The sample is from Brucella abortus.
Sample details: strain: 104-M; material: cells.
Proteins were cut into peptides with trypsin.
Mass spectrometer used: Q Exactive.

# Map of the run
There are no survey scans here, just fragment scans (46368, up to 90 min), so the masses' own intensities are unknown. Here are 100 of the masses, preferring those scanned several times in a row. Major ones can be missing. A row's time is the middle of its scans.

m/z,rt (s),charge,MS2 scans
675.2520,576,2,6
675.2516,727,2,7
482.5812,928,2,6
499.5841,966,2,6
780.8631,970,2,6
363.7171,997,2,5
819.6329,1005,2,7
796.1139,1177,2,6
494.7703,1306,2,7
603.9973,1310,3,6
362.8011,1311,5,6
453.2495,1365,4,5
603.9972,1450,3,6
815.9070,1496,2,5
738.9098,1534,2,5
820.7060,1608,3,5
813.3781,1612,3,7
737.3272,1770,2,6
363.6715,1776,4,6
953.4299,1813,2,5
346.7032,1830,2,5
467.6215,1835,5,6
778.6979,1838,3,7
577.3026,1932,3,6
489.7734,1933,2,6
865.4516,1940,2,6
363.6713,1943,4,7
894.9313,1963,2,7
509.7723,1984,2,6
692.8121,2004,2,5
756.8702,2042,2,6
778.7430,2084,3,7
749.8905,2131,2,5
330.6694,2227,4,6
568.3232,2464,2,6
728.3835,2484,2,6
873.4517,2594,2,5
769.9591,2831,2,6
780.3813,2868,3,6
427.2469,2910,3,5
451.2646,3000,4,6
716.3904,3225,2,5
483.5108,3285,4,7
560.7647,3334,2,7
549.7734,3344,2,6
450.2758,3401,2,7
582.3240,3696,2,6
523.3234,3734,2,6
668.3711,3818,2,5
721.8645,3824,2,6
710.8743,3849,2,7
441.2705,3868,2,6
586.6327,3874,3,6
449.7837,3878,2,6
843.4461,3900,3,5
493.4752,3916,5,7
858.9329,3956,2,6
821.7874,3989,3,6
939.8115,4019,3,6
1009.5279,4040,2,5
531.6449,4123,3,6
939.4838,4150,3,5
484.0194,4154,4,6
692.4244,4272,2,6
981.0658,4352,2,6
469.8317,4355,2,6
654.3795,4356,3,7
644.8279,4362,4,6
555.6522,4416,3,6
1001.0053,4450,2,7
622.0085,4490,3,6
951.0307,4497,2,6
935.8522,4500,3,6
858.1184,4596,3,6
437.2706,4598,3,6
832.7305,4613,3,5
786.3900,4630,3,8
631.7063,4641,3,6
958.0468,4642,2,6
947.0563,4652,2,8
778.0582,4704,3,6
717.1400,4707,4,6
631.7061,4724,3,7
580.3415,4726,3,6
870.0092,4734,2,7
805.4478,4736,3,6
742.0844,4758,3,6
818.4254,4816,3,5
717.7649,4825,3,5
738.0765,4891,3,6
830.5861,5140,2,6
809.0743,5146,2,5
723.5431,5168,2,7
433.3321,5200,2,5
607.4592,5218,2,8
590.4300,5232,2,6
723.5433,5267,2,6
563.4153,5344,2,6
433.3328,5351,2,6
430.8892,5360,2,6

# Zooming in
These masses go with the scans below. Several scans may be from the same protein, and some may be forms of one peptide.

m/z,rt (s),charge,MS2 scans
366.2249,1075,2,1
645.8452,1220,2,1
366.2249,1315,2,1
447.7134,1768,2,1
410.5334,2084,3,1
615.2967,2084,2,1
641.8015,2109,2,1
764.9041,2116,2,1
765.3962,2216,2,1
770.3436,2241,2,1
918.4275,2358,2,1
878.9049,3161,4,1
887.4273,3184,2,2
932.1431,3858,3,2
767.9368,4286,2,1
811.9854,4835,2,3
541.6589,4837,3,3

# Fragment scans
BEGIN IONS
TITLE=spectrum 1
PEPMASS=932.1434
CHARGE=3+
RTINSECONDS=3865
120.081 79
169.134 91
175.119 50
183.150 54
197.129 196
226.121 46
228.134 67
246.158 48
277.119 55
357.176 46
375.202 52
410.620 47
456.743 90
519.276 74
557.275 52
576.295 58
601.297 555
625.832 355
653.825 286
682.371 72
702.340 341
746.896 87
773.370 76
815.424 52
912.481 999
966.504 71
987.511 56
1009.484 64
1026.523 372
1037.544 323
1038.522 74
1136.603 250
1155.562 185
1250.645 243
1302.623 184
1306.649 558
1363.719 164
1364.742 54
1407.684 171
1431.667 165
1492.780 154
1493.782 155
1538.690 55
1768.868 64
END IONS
Candidate peptides:
1. VPVFIGHSEAVNIEFENPITPEEAR (near certain, 99%)
Source protein: Aspartate-semialdehyde dehydrogenase (asd, Q579A8)
Labelled peaks: 175.119 y1, 246.158 y2, 375.202 y3, 601.297 y5, 702.340 y6, 815.424 y7, 912.481 y8, 456.743 y8 2+, 1026.523 y9, 1155.562 y10, 1302.623 y11, 1431.667 y12, 197.129 b2, 966.504 b9, 1037.544 b10, 519.276 b10 2+, 1136.603 b11, 1250.645 b12, 625.832 b12 2+, 1363.719 b13, 682.371 b13 2+, 1492.780 b14, 746.896 b14 2+, 1768.868 b16, 1009.484 y9-NH3, 1038.522 b19-NH3 2+, 169.134 a2, 228.134 internal NI, 277.119 internal EF, 357.176 internal NIE, 120.081 immonium F, 1493.782 b14 13C

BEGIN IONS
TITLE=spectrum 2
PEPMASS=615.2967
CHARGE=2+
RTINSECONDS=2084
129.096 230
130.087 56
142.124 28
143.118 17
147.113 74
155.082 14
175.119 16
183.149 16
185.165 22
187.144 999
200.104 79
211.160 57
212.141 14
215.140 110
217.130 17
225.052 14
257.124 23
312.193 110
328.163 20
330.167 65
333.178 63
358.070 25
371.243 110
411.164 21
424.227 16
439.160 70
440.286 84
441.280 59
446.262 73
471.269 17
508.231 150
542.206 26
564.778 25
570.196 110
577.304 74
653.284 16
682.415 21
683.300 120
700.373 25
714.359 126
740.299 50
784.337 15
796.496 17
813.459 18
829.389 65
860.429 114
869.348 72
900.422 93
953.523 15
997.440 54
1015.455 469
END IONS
Candidate peptides:
1. TIDADHMLGEK (near certain, 99%)
Source protein: Esterase/lipase/thioesterase, active site (BruAb2_0245, Q579K2)
Labelled peaks: 147.113 y1, 333.178 y3, 446.262 y4, 577.304 y5, 714.359 y6, 829.389 y7, 900.422 y8, 1015.455 y9, 508.231 y9 2+, 564.778 y10 2+, 215.140 b2, 330.167 b3, 784.337 b7, 130.087 y1-NH3, 997.440 y9-H2O, 187.144 a2, 439.160 internal DADH

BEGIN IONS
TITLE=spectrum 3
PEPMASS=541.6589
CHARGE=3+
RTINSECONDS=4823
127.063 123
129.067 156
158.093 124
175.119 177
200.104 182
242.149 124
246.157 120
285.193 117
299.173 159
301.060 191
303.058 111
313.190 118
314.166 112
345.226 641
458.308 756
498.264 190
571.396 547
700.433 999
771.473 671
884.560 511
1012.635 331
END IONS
Candidate peptides:
1. GAALNAIQIAELLVAR (near certain, 99%)
Source protein: Aspartate-semialdehyde dehydrogenase (asd, Q579A8)
Labelled peaks: 175.119 y1, 246.157 y2, 345.226 y3, 458.308 y4, 571.396 y5, 700.433 y6, 771.473 y7, 884.560 y8, 1012.635 y9, 129.067 b2, 200.104 b3, 313.190 b4, 498.264 b6, 158.093 y1-NH3, 285.193 a4, 242.149 internal IQ, 299.173 internal ALN

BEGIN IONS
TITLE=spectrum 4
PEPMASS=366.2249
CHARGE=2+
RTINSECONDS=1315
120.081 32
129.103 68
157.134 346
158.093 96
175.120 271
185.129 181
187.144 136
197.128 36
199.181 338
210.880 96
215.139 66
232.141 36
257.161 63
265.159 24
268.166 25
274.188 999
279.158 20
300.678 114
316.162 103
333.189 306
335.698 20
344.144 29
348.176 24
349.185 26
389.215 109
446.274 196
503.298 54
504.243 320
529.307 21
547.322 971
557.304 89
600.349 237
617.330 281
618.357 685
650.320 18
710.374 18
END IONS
Candidate peptides:
1. LTATAVR (near certain, 99%)
Source protein: Aspartate-semialdehyde dehydrogenase (asd, Q579A8)
Labelled peaks: 175.120 y1, 274.188 y2, 446.274 y4, 618.357 y6, 215.139 b2, 158.093 y1-NH3, 257.161 y2-NH3, 600.349 y6-H2O, 300.678 y6-H2O 2+, 197.128 b2-H2O, 268.166 b3-H2O, 187.144 a2

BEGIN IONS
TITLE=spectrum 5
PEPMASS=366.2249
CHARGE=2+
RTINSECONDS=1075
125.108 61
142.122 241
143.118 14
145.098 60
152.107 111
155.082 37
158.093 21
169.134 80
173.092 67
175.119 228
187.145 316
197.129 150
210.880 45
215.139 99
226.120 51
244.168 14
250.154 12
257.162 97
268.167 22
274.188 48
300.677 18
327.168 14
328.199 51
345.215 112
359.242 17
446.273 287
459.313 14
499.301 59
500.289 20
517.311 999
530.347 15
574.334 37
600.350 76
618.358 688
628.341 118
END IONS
The same precursor as scan 4, but 4 min earlier. Shared peaks include that scan's b2, y1, y2, y4 and y6.
Candidate peptides:
1. LTATAVR (near certain, 99%)
Source protein: Aspartate-semialdehyde dehydrogenase (asd, Q579A8)
Labelled peaks: 175.119 y1, 274.188 y2, 446.273 y4, 517.311 y5, 618.358 y6, 215.139 b2, 158.093 y1-NH3, 257.162 y2-NH3, 328.199 y3-NH3, 499.301 y5-H2O, 500.289 y5-NH3, 250.154 y5-H2O 2+, 600.350 y6-H2O, 300.677 y6-H2O 2+, 197.129 b2-H2O, 268.167 b3-H2O, 187.145 a2, 145.098 internal TA-CO, 155.082 internal TA-H2O, 173.092 internal TA

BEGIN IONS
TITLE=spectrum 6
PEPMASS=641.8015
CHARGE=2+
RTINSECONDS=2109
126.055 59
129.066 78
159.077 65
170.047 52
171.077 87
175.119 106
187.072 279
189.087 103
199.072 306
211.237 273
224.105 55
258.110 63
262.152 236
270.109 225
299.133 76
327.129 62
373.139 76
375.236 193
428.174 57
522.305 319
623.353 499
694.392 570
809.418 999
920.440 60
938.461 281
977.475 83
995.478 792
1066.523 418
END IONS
Candidate peptides:
1. ESAGEDATFISR (near certain, 99%)
Source protein: Aspartate-semialdehyde dehydrogenase (asd, Q579A8)
Labelled peaks: 175.119 y1, 262.152 y2, 375.236 y3, 522.305 y4, 623.353 y5, 694.392 y6, 809.418 y7, 938.461 y8, 995.478 y9, 1066.523 y10, 977.475 y9-H2O, 199.072 b2-H2O, 270.109 b3-H2O, 327.129 b4-H2O, 189.087 a2, 129.066 internal AG, 159.077 internal SA, 187.072 internal GE, 258.110 internal AGE, 373.139 internal AGED

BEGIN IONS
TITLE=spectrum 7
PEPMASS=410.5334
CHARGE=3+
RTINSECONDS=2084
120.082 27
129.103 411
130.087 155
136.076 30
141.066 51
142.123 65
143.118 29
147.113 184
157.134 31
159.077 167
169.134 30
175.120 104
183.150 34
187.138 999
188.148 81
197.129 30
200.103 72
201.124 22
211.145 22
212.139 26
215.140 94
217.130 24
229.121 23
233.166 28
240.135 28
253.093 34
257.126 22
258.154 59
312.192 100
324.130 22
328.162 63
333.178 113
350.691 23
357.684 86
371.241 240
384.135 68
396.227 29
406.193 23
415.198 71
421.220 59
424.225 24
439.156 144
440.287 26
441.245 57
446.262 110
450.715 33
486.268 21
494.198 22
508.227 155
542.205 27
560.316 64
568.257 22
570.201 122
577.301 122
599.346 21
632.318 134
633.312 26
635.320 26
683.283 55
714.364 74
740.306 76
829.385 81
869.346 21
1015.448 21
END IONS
The same neutral mass as scan 2, in a different charge state and at about the same time. Shared peaks include that scan's y1, y3, y4, y5, y6, y7, y9 and y9 2+.
Candidate peptides:
1. TIDADHMLGEK (near certain, 99%)
Source protein: Esterase/lipase/thioesterase, active site (BruAb2_0245, Q579K2)
Labelled peaks: 147.113 y1, 333.178 y3, 446.262 y4, 577.301 y5, 714.364 y6, 357.684 y6 2+, 829.385 y7, 415.198 y7 2+, 450.715 y8 2+, 1015.448 y9, 508.227 y9 2+, 215.140 b2, 129.103 y1-H2O, 130.087 y1-NH3, 406.193 y7-H2O 2+, 197.129 b2-H2O, 324.130 internal ADH, 384.135 internal DHM, 439.156 internal DADH

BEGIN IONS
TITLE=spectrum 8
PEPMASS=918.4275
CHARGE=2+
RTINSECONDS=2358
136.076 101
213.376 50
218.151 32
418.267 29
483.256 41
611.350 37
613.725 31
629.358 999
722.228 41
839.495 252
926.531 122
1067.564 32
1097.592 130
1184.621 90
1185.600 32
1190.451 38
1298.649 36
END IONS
Candidate peptides:
1. GSYDDNSGNSPIPGGSLAK (very likely, 90%)
Source protein: Ribosomal protein P2 (BruAb1_0456, Q57ET3)
Labelled peaks: 218.151 y2, 418.267 y4, 629.358 y7, 839.495 y9, 926.531 y10, 1097.592 y12, 1184.621 y13, 1298.649 y14, 611.350 y7-H2O, 722.228 b7-NH3, 1190.451 b12-NH3, 483.256 internal PGGSLA, 136.076 immonium Y

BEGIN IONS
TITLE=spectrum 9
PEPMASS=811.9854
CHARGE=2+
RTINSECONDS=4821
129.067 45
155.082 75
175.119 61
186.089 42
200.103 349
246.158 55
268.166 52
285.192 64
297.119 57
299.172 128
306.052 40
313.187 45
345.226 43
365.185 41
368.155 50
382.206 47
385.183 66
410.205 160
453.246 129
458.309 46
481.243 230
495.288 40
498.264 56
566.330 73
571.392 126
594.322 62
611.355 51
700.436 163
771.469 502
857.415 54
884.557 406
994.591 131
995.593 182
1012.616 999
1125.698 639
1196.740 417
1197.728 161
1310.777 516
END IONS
The same neutral mass as scan 3, at another charge and at about the same time. Recurring here: that scan's y2, y3, y4, y5, y6, y7, y8 and y9.
Candidate peptides:
1. GAALNAIQIAELLVAR (near certain, 99%)
Source protein: Aspartate-semialdehyde dehydrogenase (asd, Q579A8)
Labelled peaks: 175.119 y1, 246.158 y2, 345.226 y3, 458.309 y4, 571.392 y5, 700.436 y6, 771.469 y7, 884.557 y8, 1012.616 y9, 1125.698 y10, 1196.740 y11, 1310.777 y12, 129.067 b2, 200.103 b3, 313.187 b4, 498.264 b6, 611.355 b7, 995.593 y9-NH3, 410.205 b5-NH3, 481.243 b6-NH3, 594.322 b7-NH3, 285.192 a4, 186.089 internal NA, 299.172 internal ALN

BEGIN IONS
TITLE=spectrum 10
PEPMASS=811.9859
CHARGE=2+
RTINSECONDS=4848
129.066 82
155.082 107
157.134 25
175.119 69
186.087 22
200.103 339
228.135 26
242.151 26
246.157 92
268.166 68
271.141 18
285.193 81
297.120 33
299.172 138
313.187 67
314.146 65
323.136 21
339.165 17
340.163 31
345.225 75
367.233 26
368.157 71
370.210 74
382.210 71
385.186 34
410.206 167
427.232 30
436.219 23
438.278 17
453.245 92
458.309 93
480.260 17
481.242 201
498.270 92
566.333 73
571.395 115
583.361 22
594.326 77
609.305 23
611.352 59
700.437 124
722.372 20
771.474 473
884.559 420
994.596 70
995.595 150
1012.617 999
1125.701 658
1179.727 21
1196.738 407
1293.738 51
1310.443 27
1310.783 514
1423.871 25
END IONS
Same precursor as scan 9 and at about the same time. The peaks in common include scan 9's y5, y6, y7, y8, y9, y10, y11 and y12.
Candidate peptides:
1. GAALNAIQIAELLVAR (near certain, 99%)
Source protein: Aspartate-semialdehyde dehydrogenase (asd, Q579A8)
Labelled peaks: 175.119 y1, 246.157 y2, 345.225 y3, 458.309 y4, 571.395 y5, 700.437 y6, 771.474 y7, 884.559 y8, 1012.617 y9, 1125.701 y10, 1196.738 y11, 1310.783 y12, 1423.871 y13, 129.066 b2, 200.103 b3, 313.187 b4, 427.232 b5, 498.270 b6, 611.352 b7, 995.595 y9-NH3, 410.206 b5-NH3, 480.260 b6-H2O, 481.242 b6-NH3, 594.326 b7-NH3, 285.193 a4, 583.361 a7, 186.087 internal NA, 228.135 internal LN, 242.151 internal IQ, 299.172 internal ALN, 370.210 internal AALN

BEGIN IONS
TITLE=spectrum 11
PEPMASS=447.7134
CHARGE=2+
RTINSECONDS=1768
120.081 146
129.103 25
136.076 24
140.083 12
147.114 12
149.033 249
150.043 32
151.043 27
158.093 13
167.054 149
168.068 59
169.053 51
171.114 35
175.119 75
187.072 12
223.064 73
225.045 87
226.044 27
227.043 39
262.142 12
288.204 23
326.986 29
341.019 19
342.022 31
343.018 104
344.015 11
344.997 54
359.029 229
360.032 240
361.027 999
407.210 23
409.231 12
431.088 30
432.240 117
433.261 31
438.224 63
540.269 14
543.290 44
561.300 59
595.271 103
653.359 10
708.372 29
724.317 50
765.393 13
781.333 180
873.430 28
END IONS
Candidate peptides:
1. LGEGMTMR (very likely, 90%)
Source protein: Esterase/lipase/thioesterase, active site (BruAb2_0245, Q579K2)
Labelled peaks: 175.119 y1, 407.210 y3, 595.271 y5, 724.317 y6, 781.333 y7, 171.114 b2, 158.093 y1-NH3

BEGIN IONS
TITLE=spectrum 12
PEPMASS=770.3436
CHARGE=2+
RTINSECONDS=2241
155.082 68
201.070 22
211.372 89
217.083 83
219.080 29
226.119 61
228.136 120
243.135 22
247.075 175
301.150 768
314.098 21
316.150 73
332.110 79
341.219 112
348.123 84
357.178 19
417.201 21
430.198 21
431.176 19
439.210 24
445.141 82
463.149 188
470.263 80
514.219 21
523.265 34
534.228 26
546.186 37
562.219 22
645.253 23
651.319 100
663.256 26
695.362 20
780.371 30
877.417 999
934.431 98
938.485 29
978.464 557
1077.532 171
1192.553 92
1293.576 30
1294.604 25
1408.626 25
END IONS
Candidate peptides:
1. MDTDVTPEQNFSR (near certain, 99%)
Source protein: Esterase/lipase/thioesterase, active site (BruAb2_0245, Q579K2)
Labelled peaks: 523.265 y4, 651.319 y5, 780.371 y6, 877.417 y7, 439.210 y7 2+, 978.464 y8, 1077.532 y9, 1192.553 y10, 1408.626 y12, 247.075 b2, 348.123 b3, 463.149 b4, 562.219 b5, 663.256 b6, 430.198 y7-H2O 2+, 445.141 b4-H2O, 645.253 b6-H2O, 219.080 a2, 217.083 internal DT, 314.098 internal DTD-H2O, 316.150 internal TDV, 332.110 internal DTD, 417.201 internal TDVT, 431.176 internal DTDV

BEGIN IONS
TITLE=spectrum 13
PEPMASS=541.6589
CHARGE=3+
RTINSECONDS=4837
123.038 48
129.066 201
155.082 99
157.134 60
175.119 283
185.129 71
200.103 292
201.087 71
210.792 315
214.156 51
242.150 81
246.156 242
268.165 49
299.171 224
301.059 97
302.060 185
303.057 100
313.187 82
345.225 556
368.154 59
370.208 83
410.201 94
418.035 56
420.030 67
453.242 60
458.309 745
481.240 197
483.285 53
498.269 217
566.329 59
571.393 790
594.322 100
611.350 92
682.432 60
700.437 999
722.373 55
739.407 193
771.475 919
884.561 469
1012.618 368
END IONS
The same precursor as scan 3 and at about the same time. The peaks in common include that scan's y2, y3, y4, y5, y6, y7, y8 and y9.
Candidate peptides:
1. GAALNAIQIAELLVAR (near certain, 99%)
Source protein: Aspartate-semialdehyde dehydrogenase (asd, Q579A8)
Labelled peaks: 175.119 y1, 246.156 y2, 345.225 y3, 458.309 y4, 571.393 y5, 700.437 y6, 771.475 y7, 884.561 y8, 1012.618 y9, 129.066 b2, 200.103 b3, 313.187 b4, 498.269 b6, 611.350 b7, 739.407 b8, 682.432 y6-H2O, 410.201 b5-NH3, 481.240 b6-NH3, 594.322 b7-NH3, 157.134 internal AL-CO, 185.129 internal AL, 201.087 internal AE, 214.156 internal IQ-CO, 242.150 internal IQ, 299.171 internal ALN, 370.208 internal AALN

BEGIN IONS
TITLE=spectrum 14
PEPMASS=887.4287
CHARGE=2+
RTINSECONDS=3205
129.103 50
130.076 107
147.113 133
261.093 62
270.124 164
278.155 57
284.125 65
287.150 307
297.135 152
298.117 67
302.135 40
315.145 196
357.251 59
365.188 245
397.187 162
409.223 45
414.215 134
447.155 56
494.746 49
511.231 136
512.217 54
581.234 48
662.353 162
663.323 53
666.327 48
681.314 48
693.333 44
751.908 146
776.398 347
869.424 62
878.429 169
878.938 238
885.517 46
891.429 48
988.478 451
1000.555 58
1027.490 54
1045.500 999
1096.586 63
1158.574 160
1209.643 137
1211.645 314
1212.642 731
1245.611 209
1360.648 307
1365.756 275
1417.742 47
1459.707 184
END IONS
Candidate peptides:
1. QWVDSLGPDGGPTVSMK (near certain, 99%)
Source protein: Esterase/lipase/thioesterase, active site (BruAb2_0245, Q579K2)
Labelled peaks: 147.113 y1, 278.155 y2, 365.188 y3, 662.353 y6, 776.398 y8, 891.429 y9, 988.478 y10, 494.746 y10 2+, 1045.500 y11, 1158.574 y12, 1245.611 y13, 1360.648 y14, 1459.707 y15, 315.145 b2, 414.215 b3, 129.103 y1-H2O, 1027.490 y11-H2O, 297.135 b2-H2O, 298.117 b2-NH3, 397.187 b3-NH3, 511.231 b4-H2O, 512.217 b4-NH3, 287.150 a2, 878.429 p-H2O 2+, 284.125 internal VDS-H2O, 302.135 internal VDS, 878.938 p-H2O 2+ 13C

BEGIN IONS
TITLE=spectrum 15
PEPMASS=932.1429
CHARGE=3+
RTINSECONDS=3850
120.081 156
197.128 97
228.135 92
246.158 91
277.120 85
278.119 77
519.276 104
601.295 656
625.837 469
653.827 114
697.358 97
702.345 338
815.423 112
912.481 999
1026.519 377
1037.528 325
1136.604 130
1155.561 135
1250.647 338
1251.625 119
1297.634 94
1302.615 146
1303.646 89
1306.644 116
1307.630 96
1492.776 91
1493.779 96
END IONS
Same precursor as scan 1 and at about the same time. Shared peaks include scan 1's y2, y5, y6, y7, y8, y9, y10 and y11.
Candidate peptides:
1. VPVFIGHSEAVNIEFENPITPEEAR (near certain, 99%)
Source protein: Aspartate-semialdehyde dehydrogenase (asd, Q579A8)
Labelled peaks: 246.158 y2, 601.295 y5, 702.345 y6, 815.423 y7, 912.481 y8, 1026.519 y9, 1155.561 y10, 1302.615 y11, 197.128 b2, 1037.528 b10, 519.276 b10 2+, 1136.604 b11, 1250.647 b12, 625.837 b12 2+, 1492.776 b14, 228.135 internal NI, 277.120 internal EF, 120.081 immonium F, 1493.779 b14 13C

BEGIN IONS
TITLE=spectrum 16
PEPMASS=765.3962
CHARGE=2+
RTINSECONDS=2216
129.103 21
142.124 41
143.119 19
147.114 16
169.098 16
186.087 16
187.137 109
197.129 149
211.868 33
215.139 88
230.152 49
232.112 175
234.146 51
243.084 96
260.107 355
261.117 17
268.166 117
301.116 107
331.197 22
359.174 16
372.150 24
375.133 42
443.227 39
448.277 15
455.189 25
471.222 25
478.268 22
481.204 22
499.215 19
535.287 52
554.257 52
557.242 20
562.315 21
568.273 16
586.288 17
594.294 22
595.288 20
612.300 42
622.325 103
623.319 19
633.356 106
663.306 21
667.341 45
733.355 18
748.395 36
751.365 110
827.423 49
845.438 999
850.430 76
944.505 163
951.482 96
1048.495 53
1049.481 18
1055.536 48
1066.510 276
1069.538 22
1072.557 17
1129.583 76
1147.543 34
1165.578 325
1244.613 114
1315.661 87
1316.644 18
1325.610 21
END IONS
Candidate peptides:
1. LTAN(+0.98)GQVPDANTLSK (near certain, 99%)
Source protein: Ribosomal protein P2 (BruAb1_0456, Q57ET3)
Labelled peaks: 147.114 y1, 234.146 y2, 448.277 y4, 562.315 y5, 633.356 y6, 748.395 y7, 845.438 y8, 944.505 y9, 1072.557 y10, 1129.583 y11, 1244.613 y12, 1315.661 y13, 215.139 b2, 586.288 b6, 129.103 y1-H2O, 827.423 y8-H2O, 1055.536 y10-NH3, 197.129 b2-H2O, 268.166 b3-H2O, 568.273 b6-H2O, 667.341 b7-H2O, 186.087 internal GQ, 301.116 internal N(+0.98)GQ, 372.150 internal AN(+0.98)GQ, 499.215 internal PDANT, 612.300 internal PDANTL

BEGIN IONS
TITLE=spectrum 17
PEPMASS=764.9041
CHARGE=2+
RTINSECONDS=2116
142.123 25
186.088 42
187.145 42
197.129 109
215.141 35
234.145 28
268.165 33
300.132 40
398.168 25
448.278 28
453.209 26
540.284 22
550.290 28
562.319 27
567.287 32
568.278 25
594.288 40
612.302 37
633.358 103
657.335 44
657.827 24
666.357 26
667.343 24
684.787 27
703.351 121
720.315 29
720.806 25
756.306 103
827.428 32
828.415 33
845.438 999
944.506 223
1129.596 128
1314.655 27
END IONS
Compared with scan 16, this peptide measures about 0.98 Da lighter. The peaks in common include scan 16's b2, y2, y4, y5, y6, y8, y9 and y11. Moved by the same mass: that scan's y13 to 1314.655.
Candidate peptides:
1. LTANGQVPDANTLSK (near certain, 99%)
Source protein: Ribosomal protein P2 (BruAb1_0456, Q57ET3)
Labelled peaks: 234.145 y2, 448.278 y4, 562.319 y5, 633.358 y6, 845.438 y8, 944.506 y9, 1129.596 y11, 1314.655 y13, 657.827 y13 2+, 215.141 b2, 827.428 y8-H2O, 828.415 y8-NH3, 197.129 b2-H2O, 268.165 b3-H2O, 567.287 b6-H2O, 568.278 b6-NH3, 666.357 b7-H2O, 667.343 b7-NH3, 187.145 a2, 186.088 internal AN, 300.132 internal NGQ, 398.168 internal PDAN, 612.302 internal PDANTL

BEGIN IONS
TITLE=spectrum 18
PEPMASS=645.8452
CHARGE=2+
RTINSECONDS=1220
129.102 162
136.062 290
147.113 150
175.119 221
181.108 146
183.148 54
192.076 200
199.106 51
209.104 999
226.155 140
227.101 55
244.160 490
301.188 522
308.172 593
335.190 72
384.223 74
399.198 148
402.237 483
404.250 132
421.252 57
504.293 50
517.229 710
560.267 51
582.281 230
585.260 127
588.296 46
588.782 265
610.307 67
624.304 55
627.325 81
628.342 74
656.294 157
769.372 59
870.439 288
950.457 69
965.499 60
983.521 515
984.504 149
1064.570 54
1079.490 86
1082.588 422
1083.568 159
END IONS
Candidate peptides:
1. AHVLTIAGEHDK (near certain, 99%)
Source protein: Esterase/lipase/thioesterase, active site (BruAb2_0245, Q579K2)
Labelled peaks: 147.113 y1, 399.198 y3, 585.260 y5, 656.294 y6, 769.372 y7, 870.439 y8, 983.521 y9, 1082.588 y10, 209.104 b2, 308.172 b3, 421.252 b4, 129.102 y1-H2O, 965.499 y9-H2O, 1064.570 y10-H2O, 504.293 b5-H2O, 181.108 a2

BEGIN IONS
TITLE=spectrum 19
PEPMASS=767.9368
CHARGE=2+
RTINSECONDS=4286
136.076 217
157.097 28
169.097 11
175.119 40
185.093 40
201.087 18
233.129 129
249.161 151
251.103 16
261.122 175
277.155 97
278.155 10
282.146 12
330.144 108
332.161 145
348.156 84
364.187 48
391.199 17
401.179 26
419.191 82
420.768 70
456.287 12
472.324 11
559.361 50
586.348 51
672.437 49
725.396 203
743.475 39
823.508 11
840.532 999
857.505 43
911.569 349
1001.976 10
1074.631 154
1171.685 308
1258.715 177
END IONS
Candidate peptides:
1. LYSPYAPALSAILR (near certain, 99%)
Source protein: Esterase/lipase/thioesterase, active site (BruAb2_0245, Q579K2)
Labelled peaks: 175.119 y1, 472.324 y4, 559.361 y5, 672.437 y6, 743.475 y7, 840.532 y8, 420.768 y8 2+, 911.569 y9, 456.287 y9 2+, 1074.631 y10, 1171.685 y11, 586.348 y11 2+, 1258.715 y12, 277.155 b2, 364.187 b3, 823.508 y8-NH3, 249.161 a2, 157.097 internal SP-CO, 169.097 internal AP, 185.093 internal SP, 233.129 internal PY-CO, 251.103 internal YS, 261.122 internal PY, 330.144 internal YSP-H2O, 332.161 internal PYA, 348.156 internal YSP, 419.191 internal SPYA, 136.076 immonium Y

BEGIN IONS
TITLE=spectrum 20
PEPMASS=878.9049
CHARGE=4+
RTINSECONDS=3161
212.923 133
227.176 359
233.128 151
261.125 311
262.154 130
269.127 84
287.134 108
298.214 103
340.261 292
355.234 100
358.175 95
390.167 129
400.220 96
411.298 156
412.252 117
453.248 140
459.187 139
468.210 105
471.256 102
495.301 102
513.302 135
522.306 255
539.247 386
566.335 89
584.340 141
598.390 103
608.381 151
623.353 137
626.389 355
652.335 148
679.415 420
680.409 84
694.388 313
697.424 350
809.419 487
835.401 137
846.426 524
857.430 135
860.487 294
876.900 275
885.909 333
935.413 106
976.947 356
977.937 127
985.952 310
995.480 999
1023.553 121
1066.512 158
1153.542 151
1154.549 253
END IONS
Relative to scan 6, the neutral mass is about 2230.00 Da heavier. The peaks in common include that scan's y2, y4, y5, y6, y7, y9 and y10.
Candidate peptides:
1. EAPGC(+57.02)QVIDKHEN(+0.98)GGYITPYESAGEDATFISR (very likely, 85%)
Source protein: Aspartate-semialdehyde dehydrogenase (asd, Q579A8)
Labelled peaks: 262.154 y2, 522.306 y4, 623.353 y5, 694.388 y6, 809.419 y7, 995.480 y9, 1066.512 y10, 1153.542 y11, 935.413 b17 2+, 985.952 b18 2+, 976.947 b18-H2O 2+, 390.167 internal PYE

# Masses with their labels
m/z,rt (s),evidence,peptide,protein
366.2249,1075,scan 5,LTATAVR,asd
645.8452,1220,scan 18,AHVLTIAGEHDK,"Esterase/lipase/thioesterase, active site (Q579K2)"
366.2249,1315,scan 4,LTATAVR,asd
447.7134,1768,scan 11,LGEGMTMR,"Esterase/lipase/thioesterase, active site (Q579K2)"
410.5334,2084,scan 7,TIDADHMLGEK,"Esterase/lipase/thioesterase, active site (Q579K2)"
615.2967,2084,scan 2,TIDADHMLGEK,"Esterase/lipase/thioesterase, active site (Q579K2)"
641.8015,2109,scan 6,ESAGEDATFISR,asd
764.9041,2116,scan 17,LTANGQVPDANTLSK,Ribosomal protein P2 (Q57ET3)
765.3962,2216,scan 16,LTAN(+0.98)GQVPDANTLSK,Ribosomal protein P2 (Q57ET3)
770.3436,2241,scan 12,MDTDVTPEQNFSR,"Esterase/lipase/thioesterase, active site (Q579K2)"
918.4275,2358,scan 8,GSYDDNSGNSPIPGGSLAK,Ribosomal protein P2 (Q57ET3)
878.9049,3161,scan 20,EAPGC(+57.02)QVIDKHEN(+0.98)GGYITPYESAGEDATFISR,asd
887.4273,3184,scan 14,QWVDSLGPDGGPTVSMK,"Esterase/lipase/thioesterase, active site (Q579K2)"
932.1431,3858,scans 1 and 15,VPVFIGHSEAVNIEFENPITPEEAR,asd
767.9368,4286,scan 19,LYSPYAPALSAILR,"Esterase/lipase/thioesterase, active site (Q579K2)"
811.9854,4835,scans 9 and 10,GAALNAIQIAELLVAR,asd
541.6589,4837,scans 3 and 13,GAALNAIQIAELLVAR,asd

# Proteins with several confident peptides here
- Scans 1, 3, 4, 5, 6, 9, 10, 13, 15 and 20: 5 peptides of Aspartate-semialdehyde dehydrogenase (asd, Q579A8). These scans cover residues 229-260, 265-296 and 319-334 of its 344 residues.
- Scans 2, 7, 11, 12, 14, 18 and 19: 6 peptides of Esterase/lipase/thioesterase, active site (BruAb2_0245, Q579K2). These scans cover residues 49-56, 61-73, 218-243, 253-263 and 270-286 of its 288 residues.
- Scans 8, 16 and 17: 2 peptides of Ribosomal protein P2 (BruAb1_0456, Q57ET3). These scans cover residues 2-20 and 164-178 of its 183 residues.